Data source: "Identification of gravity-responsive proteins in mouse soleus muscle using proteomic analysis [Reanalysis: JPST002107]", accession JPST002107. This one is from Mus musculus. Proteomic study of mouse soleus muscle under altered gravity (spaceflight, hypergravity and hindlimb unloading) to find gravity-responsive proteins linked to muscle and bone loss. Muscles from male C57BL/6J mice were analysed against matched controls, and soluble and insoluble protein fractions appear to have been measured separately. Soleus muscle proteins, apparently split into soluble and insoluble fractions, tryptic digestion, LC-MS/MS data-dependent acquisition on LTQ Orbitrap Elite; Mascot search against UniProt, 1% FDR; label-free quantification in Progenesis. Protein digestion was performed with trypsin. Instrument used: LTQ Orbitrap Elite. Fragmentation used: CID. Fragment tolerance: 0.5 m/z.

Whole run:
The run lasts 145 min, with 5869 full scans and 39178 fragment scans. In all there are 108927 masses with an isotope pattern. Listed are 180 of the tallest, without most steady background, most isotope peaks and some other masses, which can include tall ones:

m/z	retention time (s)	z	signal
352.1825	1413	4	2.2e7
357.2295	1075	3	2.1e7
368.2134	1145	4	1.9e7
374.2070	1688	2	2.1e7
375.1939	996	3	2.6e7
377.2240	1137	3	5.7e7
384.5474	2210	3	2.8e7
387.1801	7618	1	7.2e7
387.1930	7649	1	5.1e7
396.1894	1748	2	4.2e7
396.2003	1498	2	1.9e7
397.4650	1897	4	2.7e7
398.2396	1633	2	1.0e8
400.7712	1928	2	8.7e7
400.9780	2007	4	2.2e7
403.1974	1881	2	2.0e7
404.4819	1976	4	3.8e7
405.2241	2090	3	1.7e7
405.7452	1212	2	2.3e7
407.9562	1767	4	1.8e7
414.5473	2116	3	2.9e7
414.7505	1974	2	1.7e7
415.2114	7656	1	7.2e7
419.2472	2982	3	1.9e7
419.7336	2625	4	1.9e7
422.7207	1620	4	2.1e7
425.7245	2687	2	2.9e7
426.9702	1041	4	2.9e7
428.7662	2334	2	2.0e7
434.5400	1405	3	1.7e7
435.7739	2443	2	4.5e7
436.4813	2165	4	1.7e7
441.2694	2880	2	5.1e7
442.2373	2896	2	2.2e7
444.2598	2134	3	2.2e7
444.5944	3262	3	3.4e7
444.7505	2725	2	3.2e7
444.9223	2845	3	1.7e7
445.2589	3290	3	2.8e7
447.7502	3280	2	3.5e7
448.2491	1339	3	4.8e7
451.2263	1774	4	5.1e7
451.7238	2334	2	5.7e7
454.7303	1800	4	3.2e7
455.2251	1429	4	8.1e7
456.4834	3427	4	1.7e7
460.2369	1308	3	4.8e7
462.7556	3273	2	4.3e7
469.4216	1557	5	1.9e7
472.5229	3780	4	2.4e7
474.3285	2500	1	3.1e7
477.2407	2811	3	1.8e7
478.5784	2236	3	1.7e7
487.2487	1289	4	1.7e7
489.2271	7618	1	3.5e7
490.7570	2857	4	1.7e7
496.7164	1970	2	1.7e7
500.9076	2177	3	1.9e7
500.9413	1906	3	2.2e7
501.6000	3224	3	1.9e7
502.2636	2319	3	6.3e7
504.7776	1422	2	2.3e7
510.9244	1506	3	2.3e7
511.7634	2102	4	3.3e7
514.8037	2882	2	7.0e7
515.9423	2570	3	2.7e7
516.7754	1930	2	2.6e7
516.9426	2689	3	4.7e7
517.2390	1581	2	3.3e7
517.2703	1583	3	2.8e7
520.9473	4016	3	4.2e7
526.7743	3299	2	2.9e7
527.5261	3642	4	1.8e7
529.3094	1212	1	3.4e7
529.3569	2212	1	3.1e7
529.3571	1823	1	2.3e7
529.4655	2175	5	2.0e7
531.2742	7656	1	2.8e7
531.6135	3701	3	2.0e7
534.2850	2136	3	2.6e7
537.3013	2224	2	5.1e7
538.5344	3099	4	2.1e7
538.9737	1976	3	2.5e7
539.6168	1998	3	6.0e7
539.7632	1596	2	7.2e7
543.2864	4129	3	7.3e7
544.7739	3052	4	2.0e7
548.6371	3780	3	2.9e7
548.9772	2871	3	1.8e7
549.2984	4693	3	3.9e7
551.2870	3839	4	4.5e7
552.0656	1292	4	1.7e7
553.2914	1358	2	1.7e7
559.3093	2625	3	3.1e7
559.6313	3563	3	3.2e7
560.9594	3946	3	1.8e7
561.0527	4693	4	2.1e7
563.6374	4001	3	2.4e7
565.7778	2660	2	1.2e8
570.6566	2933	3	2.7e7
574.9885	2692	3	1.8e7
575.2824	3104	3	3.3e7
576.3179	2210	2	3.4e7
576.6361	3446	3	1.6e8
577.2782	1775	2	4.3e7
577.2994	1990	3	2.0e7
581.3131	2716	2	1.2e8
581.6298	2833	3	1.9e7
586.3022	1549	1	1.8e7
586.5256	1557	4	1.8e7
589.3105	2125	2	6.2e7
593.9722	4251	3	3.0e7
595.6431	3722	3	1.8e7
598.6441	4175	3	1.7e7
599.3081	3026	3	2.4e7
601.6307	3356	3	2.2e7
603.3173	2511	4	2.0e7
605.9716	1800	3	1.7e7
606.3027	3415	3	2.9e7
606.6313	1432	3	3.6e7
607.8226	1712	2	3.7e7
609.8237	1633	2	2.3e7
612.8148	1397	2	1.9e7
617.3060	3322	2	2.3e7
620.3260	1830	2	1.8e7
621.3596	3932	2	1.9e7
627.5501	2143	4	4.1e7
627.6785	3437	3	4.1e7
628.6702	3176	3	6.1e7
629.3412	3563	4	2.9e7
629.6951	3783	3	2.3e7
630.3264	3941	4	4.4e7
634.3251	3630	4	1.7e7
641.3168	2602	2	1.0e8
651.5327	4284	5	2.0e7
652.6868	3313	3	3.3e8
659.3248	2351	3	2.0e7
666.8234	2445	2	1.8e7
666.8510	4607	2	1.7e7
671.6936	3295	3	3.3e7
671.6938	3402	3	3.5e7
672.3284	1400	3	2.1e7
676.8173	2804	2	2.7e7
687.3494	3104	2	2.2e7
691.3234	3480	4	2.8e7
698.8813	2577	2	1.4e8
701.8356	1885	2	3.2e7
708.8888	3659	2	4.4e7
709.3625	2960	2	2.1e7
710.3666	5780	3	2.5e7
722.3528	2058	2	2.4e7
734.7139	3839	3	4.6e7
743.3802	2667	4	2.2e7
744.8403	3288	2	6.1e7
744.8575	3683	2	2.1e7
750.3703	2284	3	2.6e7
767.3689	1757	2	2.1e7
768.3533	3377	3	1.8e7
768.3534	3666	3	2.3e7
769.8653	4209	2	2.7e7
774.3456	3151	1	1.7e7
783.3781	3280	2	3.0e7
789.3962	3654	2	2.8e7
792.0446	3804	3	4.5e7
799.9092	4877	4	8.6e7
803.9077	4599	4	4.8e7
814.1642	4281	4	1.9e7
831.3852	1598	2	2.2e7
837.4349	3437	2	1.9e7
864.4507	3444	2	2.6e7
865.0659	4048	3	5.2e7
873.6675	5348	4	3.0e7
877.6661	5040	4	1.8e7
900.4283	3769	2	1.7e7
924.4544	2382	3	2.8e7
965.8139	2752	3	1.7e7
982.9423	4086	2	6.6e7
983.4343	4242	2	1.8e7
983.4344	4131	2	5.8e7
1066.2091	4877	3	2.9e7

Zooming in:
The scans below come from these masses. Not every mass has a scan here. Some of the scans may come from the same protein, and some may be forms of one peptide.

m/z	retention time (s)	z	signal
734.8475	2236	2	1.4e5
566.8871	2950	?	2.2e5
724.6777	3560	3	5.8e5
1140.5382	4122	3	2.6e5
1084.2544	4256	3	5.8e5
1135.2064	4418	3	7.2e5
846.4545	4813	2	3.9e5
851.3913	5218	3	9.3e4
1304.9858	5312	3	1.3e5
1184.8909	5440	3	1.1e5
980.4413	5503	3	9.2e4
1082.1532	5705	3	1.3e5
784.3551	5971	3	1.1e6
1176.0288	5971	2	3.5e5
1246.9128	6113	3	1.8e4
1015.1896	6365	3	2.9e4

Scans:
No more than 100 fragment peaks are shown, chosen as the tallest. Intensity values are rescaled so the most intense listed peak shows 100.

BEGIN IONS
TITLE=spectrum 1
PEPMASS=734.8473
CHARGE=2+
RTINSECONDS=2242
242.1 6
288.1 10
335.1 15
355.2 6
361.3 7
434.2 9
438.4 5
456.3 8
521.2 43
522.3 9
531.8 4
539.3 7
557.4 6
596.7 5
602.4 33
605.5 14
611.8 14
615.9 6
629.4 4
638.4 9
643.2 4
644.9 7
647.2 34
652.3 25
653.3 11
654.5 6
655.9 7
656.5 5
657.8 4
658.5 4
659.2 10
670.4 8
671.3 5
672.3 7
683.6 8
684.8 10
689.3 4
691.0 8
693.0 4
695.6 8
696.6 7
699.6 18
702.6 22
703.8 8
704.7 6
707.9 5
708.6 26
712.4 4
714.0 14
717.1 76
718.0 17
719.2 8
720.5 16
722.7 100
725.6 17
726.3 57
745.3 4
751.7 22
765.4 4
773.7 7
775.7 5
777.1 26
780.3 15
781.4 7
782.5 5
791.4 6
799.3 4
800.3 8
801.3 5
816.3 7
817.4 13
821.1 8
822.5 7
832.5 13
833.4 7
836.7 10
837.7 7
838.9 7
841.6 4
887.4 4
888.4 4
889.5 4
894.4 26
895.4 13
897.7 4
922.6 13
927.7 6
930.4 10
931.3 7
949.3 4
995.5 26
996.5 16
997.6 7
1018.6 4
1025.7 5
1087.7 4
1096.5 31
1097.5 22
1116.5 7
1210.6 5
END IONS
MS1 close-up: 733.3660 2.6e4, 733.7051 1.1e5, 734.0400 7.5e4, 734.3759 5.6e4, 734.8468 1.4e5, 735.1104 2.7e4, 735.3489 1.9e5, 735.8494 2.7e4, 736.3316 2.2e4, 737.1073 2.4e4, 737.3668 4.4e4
Peptide: TGTLTTNQMSVC(cam)R - 0.99
Protein: Sarcoplasmic/endoplasmic reticulum calcium ATPase 2 (Atp2a2, O55143) (or a close relative)
What each peak is:
521.2 y4
1096.5 y9
995.5 y8
894.4 y7
652.3 y5
1097.5 y9 13C
996.5 y8 13C
780.3 y6
335.1 y2
605.5 y10(2+)
817.4 b8
895.4 y7 13C
653.3 y5 13C
684.8 y12(2+)
930.4 b9-H2O
434.2 y3
522.3 y4 13C
456.3 b5-H2O
800.3 b8-NH3
672.3 b7-NH3
1116.5 b11-H2O
781.4 y6 13C
242.1 b3-H2O
355.2 b4-H2O
557.4 b6-H2O
801.3 b8-NH3 13C
799.3 b8-H2O
689.3 b7

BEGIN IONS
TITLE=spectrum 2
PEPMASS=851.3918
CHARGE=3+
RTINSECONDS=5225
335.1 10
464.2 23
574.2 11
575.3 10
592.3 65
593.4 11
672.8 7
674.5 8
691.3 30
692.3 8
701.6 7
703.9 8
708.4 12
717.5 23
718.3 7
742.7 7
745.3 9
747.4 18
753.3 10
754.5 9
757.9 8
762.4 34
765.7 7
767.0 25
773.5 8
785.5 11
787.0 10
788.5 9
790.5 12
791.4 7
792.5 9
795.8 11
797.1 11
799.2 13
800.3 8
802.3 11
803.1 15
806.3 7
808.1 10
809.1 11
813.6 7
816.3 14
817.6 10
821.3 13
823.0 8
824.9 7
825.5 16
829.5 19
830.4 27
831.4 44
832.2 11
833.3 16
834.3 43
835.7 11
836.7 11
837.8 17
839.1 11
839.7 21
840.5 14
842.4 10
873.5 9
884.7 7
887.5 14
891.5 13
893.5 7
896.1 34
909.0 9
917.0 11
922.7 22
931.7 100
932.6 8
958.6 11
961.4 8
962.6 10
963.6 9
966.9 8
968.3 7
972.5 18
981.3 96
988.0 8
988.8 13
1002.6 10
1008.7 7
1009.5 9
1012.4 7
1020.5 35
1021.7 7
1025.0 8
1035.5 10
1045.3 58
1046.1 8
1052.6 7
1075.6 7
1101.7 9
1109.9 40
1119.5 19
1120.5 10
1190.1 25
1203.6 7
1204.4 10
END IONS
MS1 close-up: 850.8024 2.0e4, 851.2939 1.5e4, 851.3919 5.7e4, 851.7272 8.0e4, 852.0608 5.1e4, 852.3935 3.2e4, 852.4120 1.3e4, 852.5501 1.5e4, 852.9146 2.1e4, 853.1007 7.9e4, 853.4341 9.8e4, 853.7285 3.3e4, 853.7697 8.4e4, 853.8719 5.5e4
Peptide: (cam)-KM(ox)DADLSQLQTEVEEAVQEC(cam)R - 0.45; else K(cam)M(ox)DADLSQLQTEVEEAVQEC(cam)R - 0.15; else KM(ox)DAD(cam)LSQLQTEVEEAVQEC(cam)R - 0.05
Protein: Myosin-7 (Myh7, Q91Z83), if the peptide is right
What each peak is (best match):
931.7 b16(2+)
981.3 b17(2+)
592.3 y4
1045.3 b18(2+)
831.4 b14(2+)
834.3 b7
1109.9 b19(2+)
1020.5 y8
762.4 y6
896.1 b15(2+)
691.3 y5
767.0 b13(2+)
717.5 b12(2+)
464.2 y3
1119.5 y9
747.4 b6
891.5 y7
593.4 y4 13C
795.8 y13(2+)
1120.5 y9 13C
692.3 y5 13C
1203.6 b10
806.3 a7
1075.6 b9

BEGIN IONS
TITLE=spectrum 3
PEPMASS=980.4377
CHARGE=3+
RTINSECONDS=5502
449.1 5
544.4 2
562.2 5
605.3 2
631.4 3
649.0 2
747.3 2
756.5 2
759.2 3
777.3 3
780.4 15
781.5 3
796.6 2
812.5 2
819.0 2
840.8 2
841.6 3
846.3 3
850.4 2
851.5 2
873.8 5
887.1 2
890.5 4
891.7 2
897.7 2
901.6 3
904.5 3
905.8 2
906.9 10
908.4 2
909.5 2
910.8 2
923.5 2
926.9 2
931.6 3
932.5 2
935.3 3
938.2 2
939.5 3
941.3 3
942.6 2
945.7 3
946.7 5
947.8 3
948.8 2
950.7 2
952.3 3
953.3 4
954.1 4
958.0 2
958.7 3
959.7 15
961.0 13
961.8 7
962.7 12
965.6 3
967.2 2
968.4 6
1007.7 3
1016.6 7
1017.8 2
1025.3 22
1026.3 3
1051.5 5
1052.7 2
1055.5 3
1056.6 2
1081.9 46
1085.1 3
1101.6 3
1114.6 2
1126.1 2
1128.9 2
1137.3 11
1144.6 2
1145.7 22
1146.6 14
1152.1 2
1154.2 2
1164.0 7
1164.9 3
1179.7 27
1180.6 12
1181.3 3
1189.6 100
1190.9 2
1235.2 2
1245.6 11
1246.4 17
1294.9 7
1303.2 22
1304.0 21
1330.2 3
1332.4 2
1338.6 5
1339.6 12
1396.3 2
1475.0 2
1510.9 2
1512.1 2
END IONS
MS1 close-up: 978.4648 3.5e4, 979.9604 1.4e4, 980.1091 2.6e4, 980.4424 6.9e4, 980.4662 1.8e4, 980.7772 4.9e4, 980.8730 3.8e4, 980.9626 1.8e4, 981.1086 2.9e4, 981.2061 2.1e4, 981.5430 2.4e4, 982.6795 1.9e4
Peptide: M(ox)DADLSQLQTEVEEAVQEC(cam)RN(deam)AEEK - 0.90
Protein: Myosin-7 (Myh7, Q91Z83)
What each peak is:
1189.6 y20(2+)
1081.9 y18(2+)
1025.3 y17(2+)
1304.0 y22(2+)
1246.4 y21(2+)
1339.6 y23(2+)
1245.6 y10-H2O
1137.3 y19-H2O(2+) or y19-NH3(2+)
562.2 b5
449.1 b4
777.3 b7
846.3 y14(2+)

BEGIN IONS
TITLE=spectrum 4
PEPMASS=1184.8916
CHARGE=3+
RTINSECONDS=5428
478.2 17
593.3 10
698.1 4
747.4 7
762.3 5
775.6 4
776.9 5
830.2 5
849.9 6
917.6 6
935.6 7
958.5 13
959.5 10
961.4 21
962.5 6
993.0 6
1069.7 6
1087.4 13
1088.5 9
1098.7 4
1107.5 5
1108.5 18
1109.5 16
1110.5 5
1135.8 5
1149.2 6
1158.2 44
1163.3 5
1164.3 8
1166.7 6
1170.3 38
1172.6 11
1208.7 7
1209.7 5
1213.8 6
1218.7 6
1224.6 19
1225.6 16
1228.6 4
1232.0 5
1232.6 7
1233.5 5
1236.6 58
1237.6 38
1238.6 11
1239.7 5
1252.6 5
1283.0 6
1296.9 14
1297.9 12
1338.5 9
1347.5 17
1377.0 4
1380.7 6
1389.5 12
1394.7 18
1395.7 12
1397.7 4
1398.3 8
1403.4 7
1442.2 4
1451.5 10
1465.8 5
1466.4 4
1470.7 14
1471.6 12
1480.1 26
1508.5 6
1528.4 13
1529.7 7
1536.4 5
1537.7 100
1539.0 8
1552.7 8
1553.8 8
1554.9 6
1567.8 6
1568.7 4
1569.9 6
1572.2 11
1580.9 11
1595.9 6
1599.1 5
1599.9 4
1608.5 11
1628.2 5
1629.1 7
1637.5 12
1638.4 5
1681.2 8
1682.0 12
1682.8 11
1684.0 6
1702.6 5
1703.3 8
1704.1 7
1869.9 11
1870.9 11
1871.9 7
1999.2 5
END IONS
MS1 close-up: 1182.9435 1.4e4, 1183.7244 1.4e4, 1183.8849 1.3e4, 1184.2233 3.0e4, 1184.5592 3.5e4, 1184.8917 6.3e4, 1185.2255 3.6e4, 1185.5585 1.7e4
Peptide: DNNLVRHLDAC(cam)ETMGNATAIC(cam)SDKTGTLTTNR with an M+3 precursor - 0.60
Protein: Plasma membrane calcium-transporting ATPase 2 (Atp2b2, Q9R0K7), if the peptide is right
What each peak is:
1537.7 y14
1236.6 y23(2+)
1170.3 b21-H2O(2+)
1394.7 b25(2+)
1580.9 b29(2+)
762.3 y7

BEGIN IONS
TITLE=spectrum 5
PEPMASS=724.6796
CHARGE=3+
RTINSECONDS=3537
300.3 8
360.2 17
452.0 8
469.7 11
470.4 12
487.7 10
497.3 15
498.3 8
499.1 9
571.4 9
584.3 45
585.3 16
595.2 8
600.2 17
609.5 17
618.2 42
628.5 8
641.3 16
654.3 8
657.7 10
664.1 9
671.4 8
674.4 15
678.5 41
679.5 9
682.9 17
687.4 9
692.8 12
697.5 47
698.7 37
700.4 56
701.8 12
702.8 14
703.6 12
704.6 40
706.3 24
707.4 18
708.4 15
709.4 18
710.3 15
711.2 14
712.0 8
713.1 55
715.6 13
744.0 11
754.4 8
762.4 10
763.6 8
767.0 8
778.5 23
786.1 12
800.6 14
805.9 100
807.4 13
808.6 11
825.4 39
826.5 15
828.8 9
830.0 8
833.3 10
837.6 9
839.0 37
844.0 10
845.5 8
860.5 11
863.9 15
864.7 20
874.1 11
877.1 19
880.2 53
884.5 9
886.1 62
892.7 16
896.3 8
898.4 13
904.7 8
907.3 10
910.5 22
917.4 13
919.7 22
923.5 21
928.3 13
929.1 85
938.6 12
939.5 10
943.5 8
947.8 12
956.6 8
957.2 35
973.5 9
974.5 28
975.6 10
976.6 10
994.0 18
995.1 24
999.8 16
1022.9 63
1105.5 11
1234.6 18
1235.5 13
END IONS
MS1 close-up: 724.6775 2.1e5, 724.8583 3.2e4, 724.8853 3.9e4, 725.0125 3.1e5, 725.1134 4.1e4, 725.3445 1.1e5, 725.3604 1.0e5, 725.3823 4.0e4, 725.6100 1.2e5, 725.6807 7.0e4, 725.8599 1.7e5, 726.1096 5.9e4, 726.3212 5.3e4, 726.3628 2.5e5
Peptide: K(cam)MEGDLNEMEIQLSHANR - 0.30; else (cam)-KMEGDLNEMEIQLSHANR - 0.25; else KMEGD(cam)LNEMEIQLSHANR - 0.05
Protein: Myosin-7 (Myh7, Q91Z83), if the peptide is right
What each peak is (best match):
697.5 y6
584.3 y5
618.2 b10(2+) or b5
825.4 y7
974.5 b8
1234.6 b10
994.0 y17(2+)
360.2 y3
600.2 b5-H2O or y10(2+)
585.3 y5 13C
863.9 y15(2+)
497.3 y4
674.4 b11(2+)
826.5 y7 13C
1235.5 b10 13C
938.6 y8
1105.5 b9
975.6 b8 13C
956.6 b8-H2O
845.5 b7

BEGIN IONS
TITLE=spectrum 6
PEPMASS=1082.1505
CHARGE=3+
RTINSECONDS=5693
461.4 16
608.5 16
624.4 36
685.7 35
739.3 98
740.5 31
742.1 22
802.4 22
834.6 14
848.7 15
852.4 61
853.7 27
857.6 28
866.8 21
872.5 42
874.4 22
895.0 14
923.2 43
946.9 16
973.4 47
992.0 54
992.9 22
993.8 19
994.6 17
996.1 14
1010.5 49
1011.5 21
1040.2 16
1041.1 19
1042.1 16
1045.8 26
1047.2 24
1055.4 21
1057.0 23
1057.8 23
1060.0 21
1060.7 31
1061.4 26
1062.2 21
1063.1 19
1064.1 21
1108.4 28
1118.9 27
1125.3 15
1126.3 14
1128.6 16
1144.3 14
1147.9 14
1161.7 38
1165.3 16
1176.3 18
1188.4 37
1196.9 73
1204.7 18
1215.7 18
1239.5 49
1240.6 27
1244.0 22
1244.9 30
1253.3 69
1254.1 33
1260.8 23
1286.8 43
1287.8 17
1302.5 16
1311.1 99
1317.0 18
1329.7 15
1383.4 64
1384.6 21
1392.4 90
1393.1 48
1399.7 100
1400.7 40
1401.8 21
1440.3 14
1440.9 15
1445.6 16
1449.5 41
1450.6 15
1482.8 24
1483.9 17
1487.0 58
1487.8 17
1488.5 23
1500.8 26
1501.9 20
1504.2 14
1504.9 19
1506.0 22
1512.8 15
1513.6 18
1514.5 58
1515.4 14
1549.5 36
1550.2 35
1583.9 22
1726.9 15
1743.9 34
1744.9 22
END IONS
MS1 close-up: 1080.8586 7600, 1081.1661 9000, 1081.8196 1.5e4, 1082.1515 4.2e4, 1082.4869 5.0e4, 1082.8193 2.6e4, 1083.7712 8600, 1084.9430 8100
Peptide: C(cam)HQYDGLVELATIC(cam)ALC(cam)N(deam)DSALDYNEAK - 0.50; else C(cam)HQYDGLVELATIC(cam)ALC(cam)NDSALDYNEAK with an M+1 precursor - 0.35
Protein: Sarcoplasmic/endoplasmic reticulum calcium ATPase 2 (Atp2a2, O55143)
What each peak is (best match):
1311.1 b23(2+)
739.3 y6
1392.4 b24(2+)
1196.9 b21(2+)
1253.3 b22(2+)
852.4 y7
1514.5 b26(2+)
1010.5 y9
973.4 b8
923.2 b16(2+) or y8
1449.5 b25(2+)
1161.7 b20(2+)
624.4 y5
1549.5 b27(2+)
740.5 y6 13C
1060.7 b18(2+)
1500.8 b13
1482.8 b13-H2O
874.4 b7
866.8 b15(2+)
1011.5 y9 13C
1501.9 b13 13C
1215.7 b10
1513.6 y13
1483.9 b13-H2O 13C
461.4 y4
608.5 b10(2+)
1125.3 y10
1440.9 b25-H2O(2+)

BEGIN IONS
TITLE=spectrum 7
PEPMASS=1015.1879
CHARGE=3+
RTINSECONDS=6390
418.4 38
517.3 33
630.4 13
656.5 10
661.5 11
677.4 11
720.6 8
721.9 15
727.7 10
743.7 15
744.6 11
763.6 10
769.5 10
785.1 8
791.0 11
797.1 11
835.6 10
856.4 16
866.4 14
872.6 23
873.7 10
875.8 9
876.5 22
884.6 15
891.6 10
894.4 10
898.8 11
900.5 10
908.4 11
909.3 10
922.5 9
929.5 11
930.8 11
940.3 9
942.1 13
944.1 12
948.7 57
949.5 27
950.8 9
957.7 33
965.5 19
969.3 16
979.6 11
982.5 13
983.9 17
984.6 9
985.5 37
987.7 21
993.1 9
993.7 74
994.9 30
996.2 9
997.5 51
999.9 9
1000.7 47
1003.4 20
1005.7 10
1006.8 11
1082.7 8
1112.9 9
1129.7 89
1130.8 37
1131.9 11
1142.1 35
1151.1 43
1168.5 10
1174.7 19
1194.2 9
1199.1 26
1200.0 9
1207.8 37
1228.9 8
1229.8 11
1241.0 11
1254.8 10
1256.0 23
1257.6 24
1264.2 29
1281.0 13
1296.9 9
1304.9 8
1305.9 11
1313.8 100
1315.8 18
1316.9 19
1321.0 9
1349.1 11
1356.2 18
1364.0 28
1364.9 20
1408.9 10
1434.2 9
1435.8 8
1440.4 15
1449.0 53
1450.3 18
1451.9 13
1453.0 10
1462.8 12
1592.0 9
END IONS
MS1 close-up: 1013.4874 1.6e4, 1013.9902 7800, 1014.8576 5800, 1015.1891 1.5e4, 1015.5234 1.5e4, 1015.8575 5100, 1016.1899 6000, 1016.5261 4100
Peptide: QFAPIHAEAPEFIEM(ox)SVEQEILVTGIK with an M+1 precursor - 0.35; else QFAPIHAEAPEFIEM(ox)SVEQ(deam)EILVTGIK - 0.10; else Q(deam)FAPIHAEAPEFIEM(ox)SVEQEILVTGIK - 0.10
Protein: ATP synthase F(1) complex catalytic subunit beta, mitochondrial (Atp5f1b, P56480), if the peptide is right
What each peak is (best match):
1129.7 y10
948.7 b17-H2O(2+)
1449.0 b26(2+)
1000.7 y9
418.4 y4
1130.8 y10 13C
957.7 b17(2+)
517.3 y5
1364.0 b24(2+)
872.6 y8
876.5 b8-H2O
965.5 b9
1315.8 y12
743.7 y7
630.4 y6
1451.9 b13
1462.8 y13
1349.1 y24(2+)
791.0 b14(2+)
677.4 b6-NH3
873.7 y8 13C
1453.0 b13 13C
1592.0 y14
1228.9 y11

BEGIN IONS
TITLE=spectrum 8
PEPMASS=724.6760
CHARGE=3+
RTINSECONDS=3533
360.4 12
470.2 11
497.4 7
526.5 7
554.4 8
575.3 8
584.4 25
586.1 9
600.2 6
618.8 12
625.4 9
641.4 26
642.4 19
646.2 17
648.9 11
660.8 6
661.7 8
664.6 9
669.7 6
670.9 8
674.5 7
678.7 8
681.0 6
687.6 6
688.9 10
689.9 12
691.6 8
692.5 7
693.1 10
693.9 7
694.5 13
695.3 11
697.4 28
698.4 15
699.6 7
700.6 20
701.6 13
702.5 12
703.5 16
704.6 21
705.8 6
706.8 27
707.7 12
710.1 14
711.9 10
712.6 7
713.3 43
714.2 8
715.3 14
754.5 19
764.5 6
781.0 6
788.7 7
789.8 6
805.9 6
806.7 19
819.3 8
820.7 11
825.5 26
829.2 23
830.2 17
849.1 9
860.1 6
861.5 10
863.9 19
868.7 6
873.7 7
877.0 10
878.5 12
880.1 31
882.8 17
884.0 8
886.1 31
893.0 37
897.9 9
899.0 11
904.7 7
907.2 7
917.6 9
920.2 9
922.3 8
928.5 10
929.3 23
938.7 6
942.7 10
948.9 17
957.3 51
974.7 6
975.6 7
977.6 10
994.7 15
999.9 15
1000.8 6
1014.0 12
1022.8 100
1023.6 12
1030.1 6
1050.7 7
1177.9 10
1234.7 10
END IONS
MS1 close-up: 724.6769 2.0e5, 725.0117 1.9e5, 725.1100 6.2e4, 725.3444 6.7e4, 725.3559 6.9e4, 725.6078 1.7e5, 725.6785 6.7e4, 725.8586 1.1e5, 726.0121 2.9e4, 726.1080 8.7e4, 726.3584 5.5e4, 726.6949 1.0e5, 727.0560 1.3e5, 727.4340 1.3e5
Peptide: KMEGDLNEM(cam)EIQLSHANR - 0.15; else KMEGDLNE(cam)MEIQLSHANR - 0.15; else KME(cam)GDLNEMEIQLSHANR - 0.10; else KM(cam)EGDLNEMEIQLSHANR - 0.10
Protein: Myosin-7 (Myh7, Q91Z83), if the peptide is right
What each peak is (best match):
1022.8 y17(2+)
957.3 y16(2+)
697.4 y6
825.5 y7
584.4 y5
806.7 y13(2+)
863.9 y14(2+)
698.4 y6 13C
360.4 y3
942.7 b16(2+)
693.1 y11(2+)
1234.7 b10
917.6 b8
907.2 b15(2+)
497.4 y4
938.7 y8

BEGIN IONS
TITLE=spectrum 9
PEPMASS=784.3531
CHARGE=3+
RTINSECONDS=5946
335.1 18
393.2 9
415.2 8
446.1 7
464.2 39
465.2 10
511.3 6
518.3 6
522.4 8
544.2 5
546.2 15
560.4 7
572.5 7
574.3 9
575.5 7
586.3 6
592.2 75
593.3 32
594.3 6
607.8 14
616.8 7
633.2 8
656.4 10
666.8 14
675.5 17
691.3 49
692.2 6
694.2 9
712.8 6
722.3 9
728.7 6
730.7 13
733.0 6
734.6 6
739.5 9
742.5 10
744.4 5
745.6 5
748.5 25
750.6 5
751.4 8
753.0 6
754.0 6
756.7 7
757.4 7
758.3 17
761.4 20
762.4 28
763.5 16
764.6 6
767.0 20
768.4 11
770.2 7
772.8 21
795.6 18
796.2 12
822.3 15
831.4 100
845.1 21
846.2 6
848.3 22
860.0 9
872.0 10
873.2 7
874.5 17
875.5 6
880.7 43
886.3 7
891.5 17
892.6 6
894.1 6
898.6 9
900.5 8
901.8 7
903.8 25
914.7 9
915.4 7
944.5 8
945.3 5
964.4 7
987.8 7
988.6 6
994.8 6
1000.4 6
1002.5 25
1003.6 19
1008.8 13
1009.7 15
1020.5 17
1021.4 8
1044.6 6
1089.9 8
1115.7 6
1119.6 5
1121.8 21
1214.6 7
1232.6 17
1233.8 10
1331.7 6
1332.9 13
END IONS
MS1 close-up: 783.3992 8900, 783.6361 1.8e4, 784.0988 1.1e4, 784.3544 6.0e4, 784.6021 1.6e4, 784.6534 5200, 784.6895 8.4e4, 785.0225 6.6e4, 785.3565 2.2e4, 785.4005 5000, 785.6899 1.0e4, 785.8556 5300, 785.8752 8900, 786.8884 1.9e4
Peptide: MDADLSQLQTEVEEAVQEC(cam)R - 0.99
Protein: Myosin-7 (Myh7, Q91Z83)
What each peak is:
592.2 y4
691.3 y5
880.7 b16(2+)
464.2 y3
593.3 y4 13C
762.4 y6
903.8 y15(2+)
1002.5 b9
761.4 b7
1003.6 b9 13C
335.1 y2
795.6 b14(2+)
675.5 y11(2+)
891.5 y7
1232.6 b11
874.5 b8
1020.5 y8
763.5 y6 13C
546.2 b5
607.8 b11-H2O(2+)
796.2 y13(2+)
465.2 y3 13C
739.5 y12(2+)
574.3 y4-H2O
860.0 y14(2+)
1021.4 y8 13C
415.2 b4-H2O
944.5 b17(2+)
633.2 b6
1214.6 b11-H2O
1331.7 b12
875.5 b8 13C
692.2 y5 13C
892.6 y7 13C
1119.6 y9

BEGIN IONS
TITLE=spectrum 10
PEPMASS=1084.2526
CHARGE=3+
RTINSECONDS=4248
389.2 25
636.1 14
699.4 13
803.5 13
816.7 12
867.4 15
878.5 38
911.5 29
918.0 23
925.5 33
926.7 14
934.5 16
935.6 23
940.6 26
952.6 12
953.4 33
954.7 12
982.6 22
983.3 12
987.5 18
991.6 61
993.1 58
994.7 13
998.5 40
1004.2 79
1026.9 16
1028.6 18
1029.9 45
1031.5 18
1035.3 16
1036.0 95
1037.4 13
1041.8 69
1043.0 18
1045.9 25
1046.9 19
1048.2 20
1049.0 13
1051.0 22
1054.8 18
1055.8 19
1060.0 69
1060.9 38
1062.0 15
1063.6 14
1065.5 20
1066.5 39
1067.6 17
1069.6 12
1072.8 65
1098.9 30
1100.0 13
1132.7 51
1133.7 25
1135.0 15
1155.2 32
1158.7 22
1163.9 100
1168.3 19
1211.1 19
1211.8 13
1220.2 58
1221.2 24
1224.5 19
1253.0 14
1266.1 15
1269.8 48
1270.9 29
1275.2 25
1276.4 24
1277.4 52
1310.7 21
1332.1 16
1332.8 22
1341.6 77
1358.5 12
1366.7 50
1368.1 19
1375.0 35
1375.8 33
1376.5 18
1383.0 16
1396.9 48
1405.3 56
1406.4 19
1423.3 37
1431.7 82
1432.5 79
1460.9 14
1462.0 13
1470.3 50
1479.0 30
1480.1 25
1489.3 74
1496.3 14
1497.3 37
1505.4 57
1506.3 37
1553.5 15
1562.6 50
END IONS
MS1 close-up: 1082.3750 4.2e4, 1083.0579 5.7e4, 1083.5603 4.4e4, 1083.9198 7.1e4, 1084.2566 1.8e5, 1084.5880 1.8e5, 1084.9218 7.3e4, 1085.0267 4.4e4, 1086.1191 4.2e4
Peptide: KLAEQELIETSERVQ(deam)LLHSQNTSLINQK - 0.85
Protein: Myosin-7 (Myh7, Q91Z83) (or a close relative)
What each peak is:
1163.9 y20(2+)
1431.7 b25(2+)
1004.2 y26(3+)
1341.6 y23(2+)
1041.8 y27(3+)
1060.0 b18(2+)
991.6 b17(2+)
1220.2 y21(2+)
993.1 b26(3+)
1505.4 y26(2+)
1405.3 y24(2+)
1132.7 y10
1269.8 y11
878.5 b15(2+)
925.5 b8
1270.9 y11 13C
940.6 y16(2+)
389.2 y3
1133.7 y10 13C
1275.2 b22(2+)
982.6 b17-H2O(2+)
1158.7 b20-H2O(2+)
1224.5 b21(2+) or b11-H2O
1028.6 y9-NH3
1054.8 b9
926.7 b8 13C
803.5 y7
699.4 b6

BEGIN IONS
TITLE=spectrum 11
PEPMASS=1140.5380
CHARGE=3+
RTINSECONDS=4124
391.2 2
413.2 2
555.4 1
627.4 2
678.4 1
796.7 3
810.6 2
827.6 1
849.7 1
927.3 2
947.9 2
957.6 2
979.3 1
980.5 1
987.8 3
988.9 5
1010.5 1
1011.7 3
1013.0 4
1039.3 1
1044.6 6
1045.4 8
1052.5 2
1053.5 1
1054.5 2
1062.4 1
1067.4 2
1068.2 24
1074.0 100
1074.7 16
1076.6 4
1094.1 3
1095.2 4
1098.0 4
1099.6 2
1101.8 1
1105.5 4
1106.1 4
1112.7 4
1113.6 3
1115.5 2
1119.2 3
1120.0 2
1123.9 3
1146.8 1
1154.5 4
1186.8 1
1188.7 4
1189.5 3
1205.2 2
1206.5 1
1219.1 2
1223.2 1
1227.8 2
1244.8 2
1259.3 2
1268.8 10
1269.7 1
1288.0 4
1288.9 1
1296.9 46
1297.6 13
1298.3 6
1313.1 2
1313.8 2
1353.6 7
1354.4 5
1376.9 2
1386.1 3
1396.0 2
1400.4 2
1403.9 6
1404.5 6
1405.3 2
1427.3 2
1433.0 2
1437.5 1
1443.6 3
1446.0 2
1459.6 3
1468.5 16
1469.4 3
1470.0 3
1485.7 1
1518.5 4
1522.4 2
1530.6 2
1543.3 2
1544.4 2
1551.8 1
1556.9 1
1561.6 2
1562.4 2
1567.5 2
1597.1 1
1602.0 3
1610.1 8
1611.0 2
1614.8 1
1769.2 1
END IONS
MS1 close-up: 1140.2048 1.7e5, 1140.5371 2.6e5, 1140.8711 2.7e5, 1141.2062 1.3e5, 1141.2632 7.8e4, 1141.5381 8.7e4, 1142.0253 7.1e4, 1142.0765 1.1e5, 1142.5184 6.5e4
Peptide: none found

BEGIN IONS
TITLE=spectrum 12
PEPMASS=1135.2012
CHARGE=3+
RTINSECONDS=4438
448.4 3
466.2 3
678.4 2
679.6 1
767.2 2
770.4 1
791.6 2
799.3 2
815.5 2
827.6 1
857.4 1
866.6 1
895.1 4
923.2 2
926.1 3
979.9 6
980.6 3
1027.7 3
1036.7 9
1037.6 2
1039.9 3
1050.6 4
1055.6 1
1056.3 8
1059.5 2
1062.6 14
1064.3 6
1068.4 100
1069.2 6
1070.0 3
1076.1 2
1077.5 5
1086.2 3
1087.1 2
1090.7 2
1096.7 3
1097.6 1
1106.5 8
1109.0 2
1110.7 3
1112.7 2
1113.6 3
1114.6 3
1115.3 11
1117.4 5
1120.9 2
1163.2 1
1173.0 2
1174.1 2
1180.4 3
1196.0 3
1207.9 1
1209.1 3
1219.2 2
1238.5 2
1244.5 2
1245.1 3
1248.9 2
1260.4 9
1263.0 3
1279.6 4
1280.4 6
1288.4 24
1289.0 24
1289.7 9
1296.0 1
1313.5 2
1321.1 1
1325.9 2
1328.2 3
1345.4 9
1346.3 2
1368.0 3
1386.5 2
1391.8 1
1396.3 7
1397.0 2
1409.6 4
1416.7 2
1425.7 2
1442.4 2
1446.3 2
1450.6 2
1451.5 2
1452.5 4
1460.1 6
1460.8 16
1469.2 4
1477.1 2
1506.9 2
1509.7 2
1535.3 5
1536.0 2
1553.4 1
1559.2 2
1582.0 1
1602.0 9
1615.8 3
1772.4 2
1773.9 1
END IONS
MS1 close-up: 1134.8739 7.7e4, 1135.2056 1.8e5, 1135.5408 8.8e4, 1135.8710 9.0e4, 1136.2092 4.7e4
Peptide: SLPSVETLGC(cam)TSVIC(cam)SDKTGTLTTN(deam)QMSVC(cam)R - 0.70; else SLPSVETLGC(cam)TSVIC(cam)SDKTGTLTTNQ(deam)MSVC(cam)R - 0.25
Protein: Sarcoplasmic/endoplasmic reticulum calcium ATPase 2 (Atp2a2, O55143) (or a close relative)
What each peak is (best match):
1068.4 y29(3+)
1289.0 y23(2+)
1460.8 y26(2+)
1062.6 y29-H2O(3+)
1602.0 y29(2+)
1260.4 y22(2+)
1345.4 y24(2+)
1396.3 y25(2+)
1535.3 b29(2+)
980.6 y17(2+)
466.2 b5-H2O

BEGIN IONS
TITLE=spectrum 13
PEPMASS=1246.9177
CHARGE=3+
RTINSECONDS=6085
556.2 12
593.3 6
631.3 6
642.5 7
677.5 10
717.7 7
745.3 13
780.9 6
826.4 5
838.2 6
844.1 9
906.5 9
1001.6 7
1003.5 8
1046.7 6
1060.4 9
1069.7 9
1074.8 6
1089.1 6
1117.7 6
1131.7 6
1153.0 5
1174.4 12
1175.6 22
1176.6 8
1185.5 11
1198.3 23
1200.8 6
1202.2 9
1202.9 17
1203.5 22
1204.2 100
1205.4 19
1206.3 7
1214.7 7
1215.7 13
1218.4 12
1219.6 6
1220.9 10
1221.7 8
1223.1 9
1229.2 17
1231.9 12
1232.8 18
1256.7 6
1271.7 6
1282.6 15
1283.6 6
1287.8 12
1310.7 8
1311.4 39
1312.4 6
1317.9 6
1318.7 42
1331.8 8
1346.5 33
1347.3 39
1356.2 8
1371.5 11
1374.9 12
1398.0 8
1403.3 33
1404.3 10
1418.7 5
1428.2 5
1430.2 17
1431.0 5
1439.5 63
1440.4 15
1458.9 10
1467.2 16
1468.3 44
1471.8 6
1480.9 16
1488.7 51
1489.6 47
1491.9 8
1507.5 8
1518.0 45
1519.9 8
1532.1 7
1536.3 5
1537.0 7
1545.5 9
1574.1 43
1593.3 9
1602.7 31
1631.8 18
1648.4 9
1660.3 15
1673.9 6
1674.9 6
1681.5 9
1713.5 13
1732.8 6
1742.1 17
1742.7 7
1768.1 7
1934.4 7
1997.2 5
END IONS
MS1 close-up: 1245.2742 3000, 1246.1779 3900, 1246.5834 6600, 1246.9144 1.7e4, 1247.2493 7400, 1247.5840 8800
Peptide: unidentified

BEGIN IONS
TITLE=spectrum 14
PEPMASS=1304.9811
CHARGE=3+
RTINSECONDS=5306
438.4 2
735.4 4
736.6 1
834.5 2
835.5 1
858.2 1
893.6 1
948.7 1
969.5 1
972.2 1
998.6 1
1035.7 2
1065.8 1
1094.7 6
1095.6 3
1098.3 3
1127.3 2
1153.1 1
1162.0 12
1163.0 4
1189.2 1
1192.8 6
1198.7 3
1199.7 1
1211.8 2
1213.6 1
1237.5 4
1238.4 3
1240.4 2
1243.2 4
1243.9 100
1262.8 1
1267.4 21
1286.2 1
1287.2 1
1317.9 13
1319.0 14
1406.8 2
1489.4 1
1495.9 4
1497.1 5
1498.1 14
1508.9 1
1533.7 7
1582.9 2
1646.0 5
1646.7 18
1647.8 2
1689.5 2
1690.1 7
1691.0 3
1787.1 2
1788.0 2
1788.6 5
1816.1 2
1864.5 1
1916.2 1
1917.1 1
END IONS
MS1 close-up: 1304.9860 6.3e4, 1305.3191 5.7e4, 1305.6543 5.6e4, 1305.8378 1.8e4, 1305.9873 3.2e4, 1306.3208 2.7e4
Peptide: (carb)-AAPGPVSPEAPFDPSKPPVIEGFSPTVYSNPEGFKEK - 0.35
Protein: HIG1 domain family member 2A (Higd2a, Q9CQJ1), if the peptide is right
What each peak is:
1267.4 y36(3+)
1317.9 y24(2+)
1162.0 y21(2+)
1646.0 y30(2+)
1495.9 y13
1198.7 y10
1582.9 y14
1689.5 y31(2+)
1199.7 y10 13C

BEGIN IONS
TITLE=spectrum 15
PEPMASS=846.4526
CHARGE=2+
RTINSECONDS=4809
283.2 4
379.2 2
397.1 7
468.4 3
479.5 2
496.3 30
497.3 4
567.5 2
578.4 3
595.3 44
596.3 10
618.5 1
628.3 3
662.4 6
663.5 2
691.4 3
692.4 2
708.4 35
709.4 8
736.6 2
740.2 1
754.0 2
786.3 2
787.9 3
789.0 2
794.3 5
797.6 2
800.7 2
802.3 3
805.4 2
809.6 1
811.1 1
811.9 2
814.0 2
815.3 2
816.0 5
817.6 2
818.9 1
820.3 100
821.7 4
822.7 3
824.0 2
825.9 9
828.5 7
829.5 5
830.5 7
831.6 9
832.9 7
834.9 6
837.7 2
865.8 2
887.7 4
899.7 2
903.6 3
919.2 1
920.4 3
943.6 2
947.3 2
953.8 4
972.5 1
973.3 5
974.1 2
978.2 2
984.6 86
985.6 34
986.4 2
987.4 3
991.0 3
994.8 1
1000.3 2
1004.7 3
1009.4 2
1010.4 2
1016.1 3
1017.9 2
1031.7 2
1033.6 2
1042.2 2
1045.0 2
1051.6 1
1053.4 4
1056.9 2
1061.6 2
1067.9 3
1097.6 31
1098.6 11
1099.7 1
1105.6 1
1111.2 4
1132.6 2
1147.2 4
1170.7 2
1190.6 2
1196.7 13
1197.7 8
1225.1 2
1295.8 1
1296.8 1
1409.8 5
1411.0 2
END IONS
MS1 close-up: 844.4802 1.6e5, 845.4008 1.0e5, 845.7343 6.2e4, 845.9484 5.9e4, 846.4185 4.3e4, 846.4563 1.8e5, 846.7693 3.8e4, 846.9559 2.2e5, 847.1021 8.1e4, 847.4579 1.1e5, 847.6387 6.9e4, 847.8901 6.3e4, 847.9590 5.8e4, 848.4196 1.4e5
Peptide: (cam)-PQNVVLPGPAPWGFR - 0.70
Protein: PDZ and LIM domain protein 3 (Pdlim3, A0A1B0GSX6), if the peptide is right
What each peak is:
984.6 y9
595.3 b5
708.4 b6
985.6 y9 13C
1097.6 y10
496.3 b4
1196.7 y11
1098.6 y10 13C
596.3 b5 13C
709.4 b6 13C
1197.7 y11 13C
397.1 b3
830.5 y7
662.4 y5
1409.8 y13
283.2 b2
497.3 b4 13C
691.4 b6-NH3
578.4 b5-NH3
1411.0 y13 13C
663.5 y5 13C
692.4 b6-NH3 13C

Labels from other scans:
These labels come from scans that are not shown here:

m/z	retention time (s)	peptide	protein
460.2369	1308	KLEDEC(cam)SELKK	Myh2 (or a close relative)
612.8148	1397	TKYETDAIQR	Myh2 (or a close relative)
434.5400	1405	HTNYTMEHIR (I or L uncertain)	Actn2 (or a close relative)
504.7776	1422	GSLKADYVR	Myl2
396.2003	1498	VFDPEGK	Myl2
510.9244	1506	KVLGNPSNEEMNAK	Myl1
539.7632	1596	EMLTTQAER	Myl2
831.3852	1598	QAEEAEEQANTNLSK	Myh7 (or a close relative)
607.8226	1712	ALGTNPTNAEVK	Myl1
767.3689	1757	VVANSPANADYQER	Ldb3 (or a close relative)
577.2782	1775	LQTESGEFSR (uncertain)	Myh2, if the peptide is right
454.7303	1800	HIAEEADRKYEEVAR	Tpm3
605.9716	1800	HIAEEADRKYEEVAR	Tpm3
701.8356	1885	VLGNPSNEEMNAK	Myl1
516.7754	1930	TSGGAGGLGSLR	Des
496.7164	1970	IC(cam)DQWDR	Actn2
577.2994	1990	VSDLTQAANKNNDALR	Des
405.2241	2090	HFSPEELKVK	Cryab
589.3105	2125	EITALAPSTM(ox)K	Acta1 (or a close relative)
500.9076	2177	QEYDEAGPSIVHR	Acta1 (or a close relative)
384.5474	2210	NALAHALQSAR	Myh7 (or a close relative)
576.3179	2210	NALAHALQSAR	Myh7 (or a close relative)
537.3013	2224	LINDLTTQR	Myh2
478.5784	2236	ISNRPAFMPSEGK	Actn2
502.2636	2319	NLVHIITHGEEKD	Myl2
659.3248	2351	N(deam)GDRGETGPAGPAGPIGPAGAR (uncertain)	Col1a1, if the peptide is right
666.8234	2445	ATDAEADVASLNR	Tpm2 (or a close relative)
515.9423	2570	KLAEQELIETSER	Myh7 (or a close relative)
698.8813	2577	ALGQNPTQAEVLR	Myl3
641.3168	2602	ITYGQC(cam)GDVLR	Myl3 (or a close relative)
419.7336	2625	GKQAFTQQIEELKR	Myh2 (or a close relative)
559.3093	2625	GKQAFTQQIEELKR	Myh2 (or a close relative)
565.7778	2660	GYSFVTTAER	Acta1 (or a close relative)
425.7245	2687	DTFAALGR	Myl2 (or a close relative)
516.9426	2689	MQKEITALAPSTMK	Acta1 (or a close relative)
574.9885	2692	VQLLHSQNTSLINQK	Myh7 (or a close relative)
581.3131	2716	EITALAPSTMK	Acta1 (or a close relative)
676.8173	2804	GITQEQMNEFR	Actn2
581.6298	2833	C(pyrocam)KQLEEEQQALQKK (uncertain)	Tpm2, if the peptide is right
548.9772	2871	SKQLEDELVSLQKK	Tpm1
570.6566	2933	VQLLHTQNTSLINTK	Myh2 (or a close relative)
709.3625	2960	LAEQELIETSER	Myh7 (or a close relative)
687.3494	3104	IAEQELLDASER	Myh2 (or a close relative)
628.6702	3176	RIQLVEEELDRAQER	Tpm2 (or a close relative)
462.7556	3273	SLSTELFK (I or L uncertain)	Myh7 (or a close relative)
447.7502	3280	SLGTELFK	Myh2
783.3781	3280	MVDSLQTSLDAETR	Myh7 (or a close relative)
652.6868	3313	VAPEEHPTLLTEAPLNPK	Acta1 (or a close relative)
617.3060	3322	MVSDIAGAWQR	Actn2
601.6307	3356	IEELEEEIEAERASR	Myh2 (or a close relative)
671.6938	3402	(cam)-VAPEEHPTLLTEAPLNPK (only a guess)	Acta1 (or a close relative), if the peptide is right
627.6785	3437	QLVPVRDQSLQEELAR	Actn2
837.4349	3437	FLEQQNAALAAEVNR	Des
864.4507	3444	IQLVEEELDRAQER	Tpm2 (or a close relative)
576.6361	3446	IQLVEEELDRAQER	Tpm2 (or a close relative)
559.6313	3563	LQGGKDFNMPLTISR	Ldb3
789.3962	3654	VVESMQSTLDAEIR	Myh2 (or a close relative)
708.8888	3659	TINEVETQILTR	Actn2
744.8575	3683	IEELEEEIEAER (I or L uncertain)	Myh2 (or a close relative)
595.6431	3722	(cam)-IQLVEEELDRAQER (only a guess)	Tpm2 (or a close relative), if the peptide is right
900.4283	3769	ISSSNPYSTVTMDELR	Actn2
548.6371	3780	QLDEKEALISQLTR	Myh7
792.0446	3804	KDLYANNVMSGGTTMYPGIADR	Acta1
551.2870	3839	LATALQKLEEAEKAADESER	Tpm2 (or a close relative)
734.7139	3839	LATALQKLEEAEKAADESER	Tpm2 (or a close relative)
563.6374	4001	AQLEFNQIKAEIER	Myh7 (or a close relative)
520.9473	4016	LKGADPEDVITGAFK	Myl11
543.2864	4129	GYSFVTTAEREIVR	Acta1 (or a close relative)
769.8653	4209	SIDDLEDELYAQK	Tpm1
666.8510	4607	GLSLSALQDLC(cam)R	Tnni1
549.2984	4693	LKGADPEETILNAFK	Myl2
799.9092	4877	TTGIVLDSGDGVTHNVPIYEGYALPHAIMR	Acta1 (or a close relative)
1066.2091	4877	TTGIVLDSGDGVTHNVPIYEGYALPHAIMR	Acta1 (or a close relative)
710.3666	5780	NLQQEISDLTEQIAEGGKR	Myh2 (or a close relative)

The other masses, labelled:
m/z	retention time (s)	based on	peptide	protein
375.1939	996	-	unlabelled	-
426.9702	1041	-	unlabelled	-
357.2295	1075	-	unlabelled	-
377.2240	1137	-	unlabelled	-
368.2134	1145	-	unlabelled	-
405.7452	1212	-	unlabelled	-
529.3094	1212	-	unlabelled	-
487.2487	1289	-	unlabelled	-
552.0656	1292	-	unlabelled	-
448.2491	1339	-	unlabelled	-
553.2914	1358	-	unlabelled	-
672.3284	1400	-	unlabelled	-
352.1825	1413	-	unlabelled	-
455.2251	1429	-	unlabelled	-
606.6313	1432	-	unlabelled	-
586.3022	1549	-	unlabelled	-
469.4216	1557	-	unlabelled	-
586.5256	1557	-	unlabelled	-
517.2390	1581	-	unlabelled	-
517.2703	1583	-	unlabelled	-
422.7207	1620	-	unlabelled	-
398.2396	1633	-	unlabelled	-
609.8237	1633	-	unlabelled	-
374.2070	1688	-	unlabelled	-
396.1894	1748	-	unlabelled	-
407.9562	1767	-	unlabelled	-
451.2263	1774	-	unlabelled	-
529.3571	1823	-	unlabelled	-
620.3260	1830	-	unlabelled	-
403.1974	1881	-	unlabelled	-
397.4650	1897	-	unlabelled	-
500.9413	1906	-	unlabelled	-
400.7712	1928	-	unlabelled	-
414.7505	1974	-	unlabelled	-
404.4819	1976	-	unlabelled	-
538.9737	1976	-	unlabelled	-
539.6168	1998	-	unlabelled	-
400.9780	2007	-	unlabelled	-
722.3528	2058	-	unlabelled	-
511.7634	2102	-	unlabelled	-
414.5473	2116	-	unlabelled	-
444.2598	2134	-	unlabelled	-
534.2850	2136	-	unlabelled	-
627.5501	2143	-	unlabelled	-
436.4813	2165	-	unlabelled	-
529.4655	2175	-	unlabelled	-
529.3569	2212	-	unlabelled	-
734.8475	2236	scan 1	TGTLTTNQMSVC(cam)R	Atp2a2 (or a close relative)
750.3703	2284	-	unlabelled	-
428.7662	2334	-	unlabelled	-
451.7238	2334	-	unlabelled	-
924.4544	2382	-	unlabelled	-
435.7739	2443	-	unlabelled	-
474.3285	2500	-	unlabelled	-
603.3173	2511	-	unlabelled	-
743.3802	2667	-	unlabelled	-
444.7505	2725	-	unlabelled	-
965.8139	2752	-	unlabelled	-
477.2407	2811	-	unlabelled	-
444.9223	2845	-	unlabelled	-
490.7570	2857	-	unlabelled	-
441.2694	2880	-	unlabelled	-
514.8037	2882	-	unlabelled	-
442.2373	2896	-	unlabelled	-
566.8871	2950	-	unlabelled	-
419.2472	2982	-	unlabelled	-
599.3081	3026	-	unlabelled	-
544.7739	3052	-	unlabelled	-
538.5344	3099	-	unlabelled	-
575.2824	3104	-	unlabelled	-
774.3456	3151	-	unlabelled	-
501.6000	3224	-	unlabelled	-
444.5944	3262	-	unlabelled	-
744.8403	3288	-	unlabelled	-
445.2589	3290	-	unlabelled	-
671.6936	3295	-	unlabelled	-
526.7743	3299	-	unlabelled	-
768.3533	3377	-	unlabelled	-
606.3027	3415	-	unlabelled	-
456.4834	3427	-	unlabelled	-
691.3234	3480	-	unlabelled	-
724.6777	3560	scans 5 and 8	K(cam)MEGDLNEMEIQLSHANR (only a guess)	Myh7, if the peptide is right
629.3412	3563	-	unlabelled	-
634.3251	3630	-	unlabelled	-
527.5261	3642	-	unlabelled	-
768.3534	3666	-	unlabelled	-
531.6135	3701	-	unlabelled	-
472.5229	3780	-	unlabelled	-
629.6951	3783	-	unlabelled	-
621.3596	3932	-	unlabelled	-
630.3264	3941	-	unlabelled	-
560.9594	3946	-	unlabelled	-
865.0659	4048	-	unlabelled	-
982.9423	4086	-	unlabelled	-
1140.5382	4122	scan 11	unlabelled	-
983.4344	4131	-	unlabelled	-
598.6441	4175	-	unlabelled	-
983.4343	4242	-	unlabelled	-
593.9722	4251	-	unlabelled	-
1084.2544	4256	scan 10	KLAEQELIETSERVQ(deam)LLHSQNTSLINQK	Myh7 (or a close relative)
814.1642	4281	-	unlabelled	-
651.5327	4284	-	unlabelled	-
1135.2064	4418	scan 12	SLPSVETLGC(cam)TSVIC(cam)SDKTGTLTTN(deam)QMSVC(cam)R (site uncertain)	Atp2a2 (or a close relative)
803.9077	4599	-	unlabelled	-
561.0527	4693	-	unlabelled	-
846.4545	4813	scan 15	(cam)-PQNVVLPGPAPWGFR (uncertain)	Pdlim3, if the peptide is right
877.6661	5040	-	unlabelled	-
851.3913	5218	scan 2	(cam)-KM(ox)DADLSQLQTEVEEAVQEC(cam)R (only a guess)	Myh7, if the peptide is right
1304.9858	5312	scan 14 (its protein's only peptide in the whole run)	(carb)-AAPGPVSPEAPFDPSKPPVIEGFSPTVYSNPEGFKEK (only a guess)	Higd2a, if the peptide is right (rests on one peptide)
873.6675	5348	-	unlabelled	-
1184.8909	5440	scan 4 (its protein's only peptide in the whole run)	DNNLVRHLDAC(cam)ETMGNATAIC(cam)SDKTGTLTTNR with an M+3 precursor (uncertain)	Atp2b2, if the peptide is right (rests on one peptide)
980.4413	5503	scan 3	M(ox)DADLSQLQTEVEEAVQEC(cam)RN(deam)AEEK	Myh7
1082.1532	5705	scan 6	C(cam)HQYDGLVELATIC(cam)ALC(cam)N(deam)DSALDYNEAK (uncertain)	Atp2a2
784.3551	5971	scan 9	MDADLSQLQTEVEEAVQEC(cam)R	Myh7
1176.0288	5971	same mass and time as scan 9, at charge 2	MDADLSQLQTEVEEAVQEC(cam)R	Myh7
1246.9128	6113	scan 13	unlabelled	-
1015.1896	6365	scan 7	QFAPIHAEAPEFIEM(ox)SVEQEILVTGIK with an M+1 precursor (only a guess)	Atp5f1b, if the peptide is right
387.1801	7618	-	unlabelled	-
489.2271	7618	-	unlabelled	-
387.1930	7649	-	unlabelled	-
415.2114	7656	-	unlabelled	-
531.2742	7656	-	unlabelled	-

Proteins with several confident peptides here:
- Scans 1, 6 and 12: 3 peptides of Sarcoplasmic/endoplasmic reticulum calcium ATPase 2 (Atp2a2, O55143). These scans cover residues 335-365 and 404-431 of its 1044 residues. 2 of the peptides could also come from a close relative.
- Scans 3, 9 and 10: 3 peptides of Myosin-7 (Myh7, Q91Z83). These scans cover residues 1700-1727 and 1730-1754 of its 1935 residues. 1 of the peptides could also come from a close relative. Scans 2, 5 and 8 may belong here too.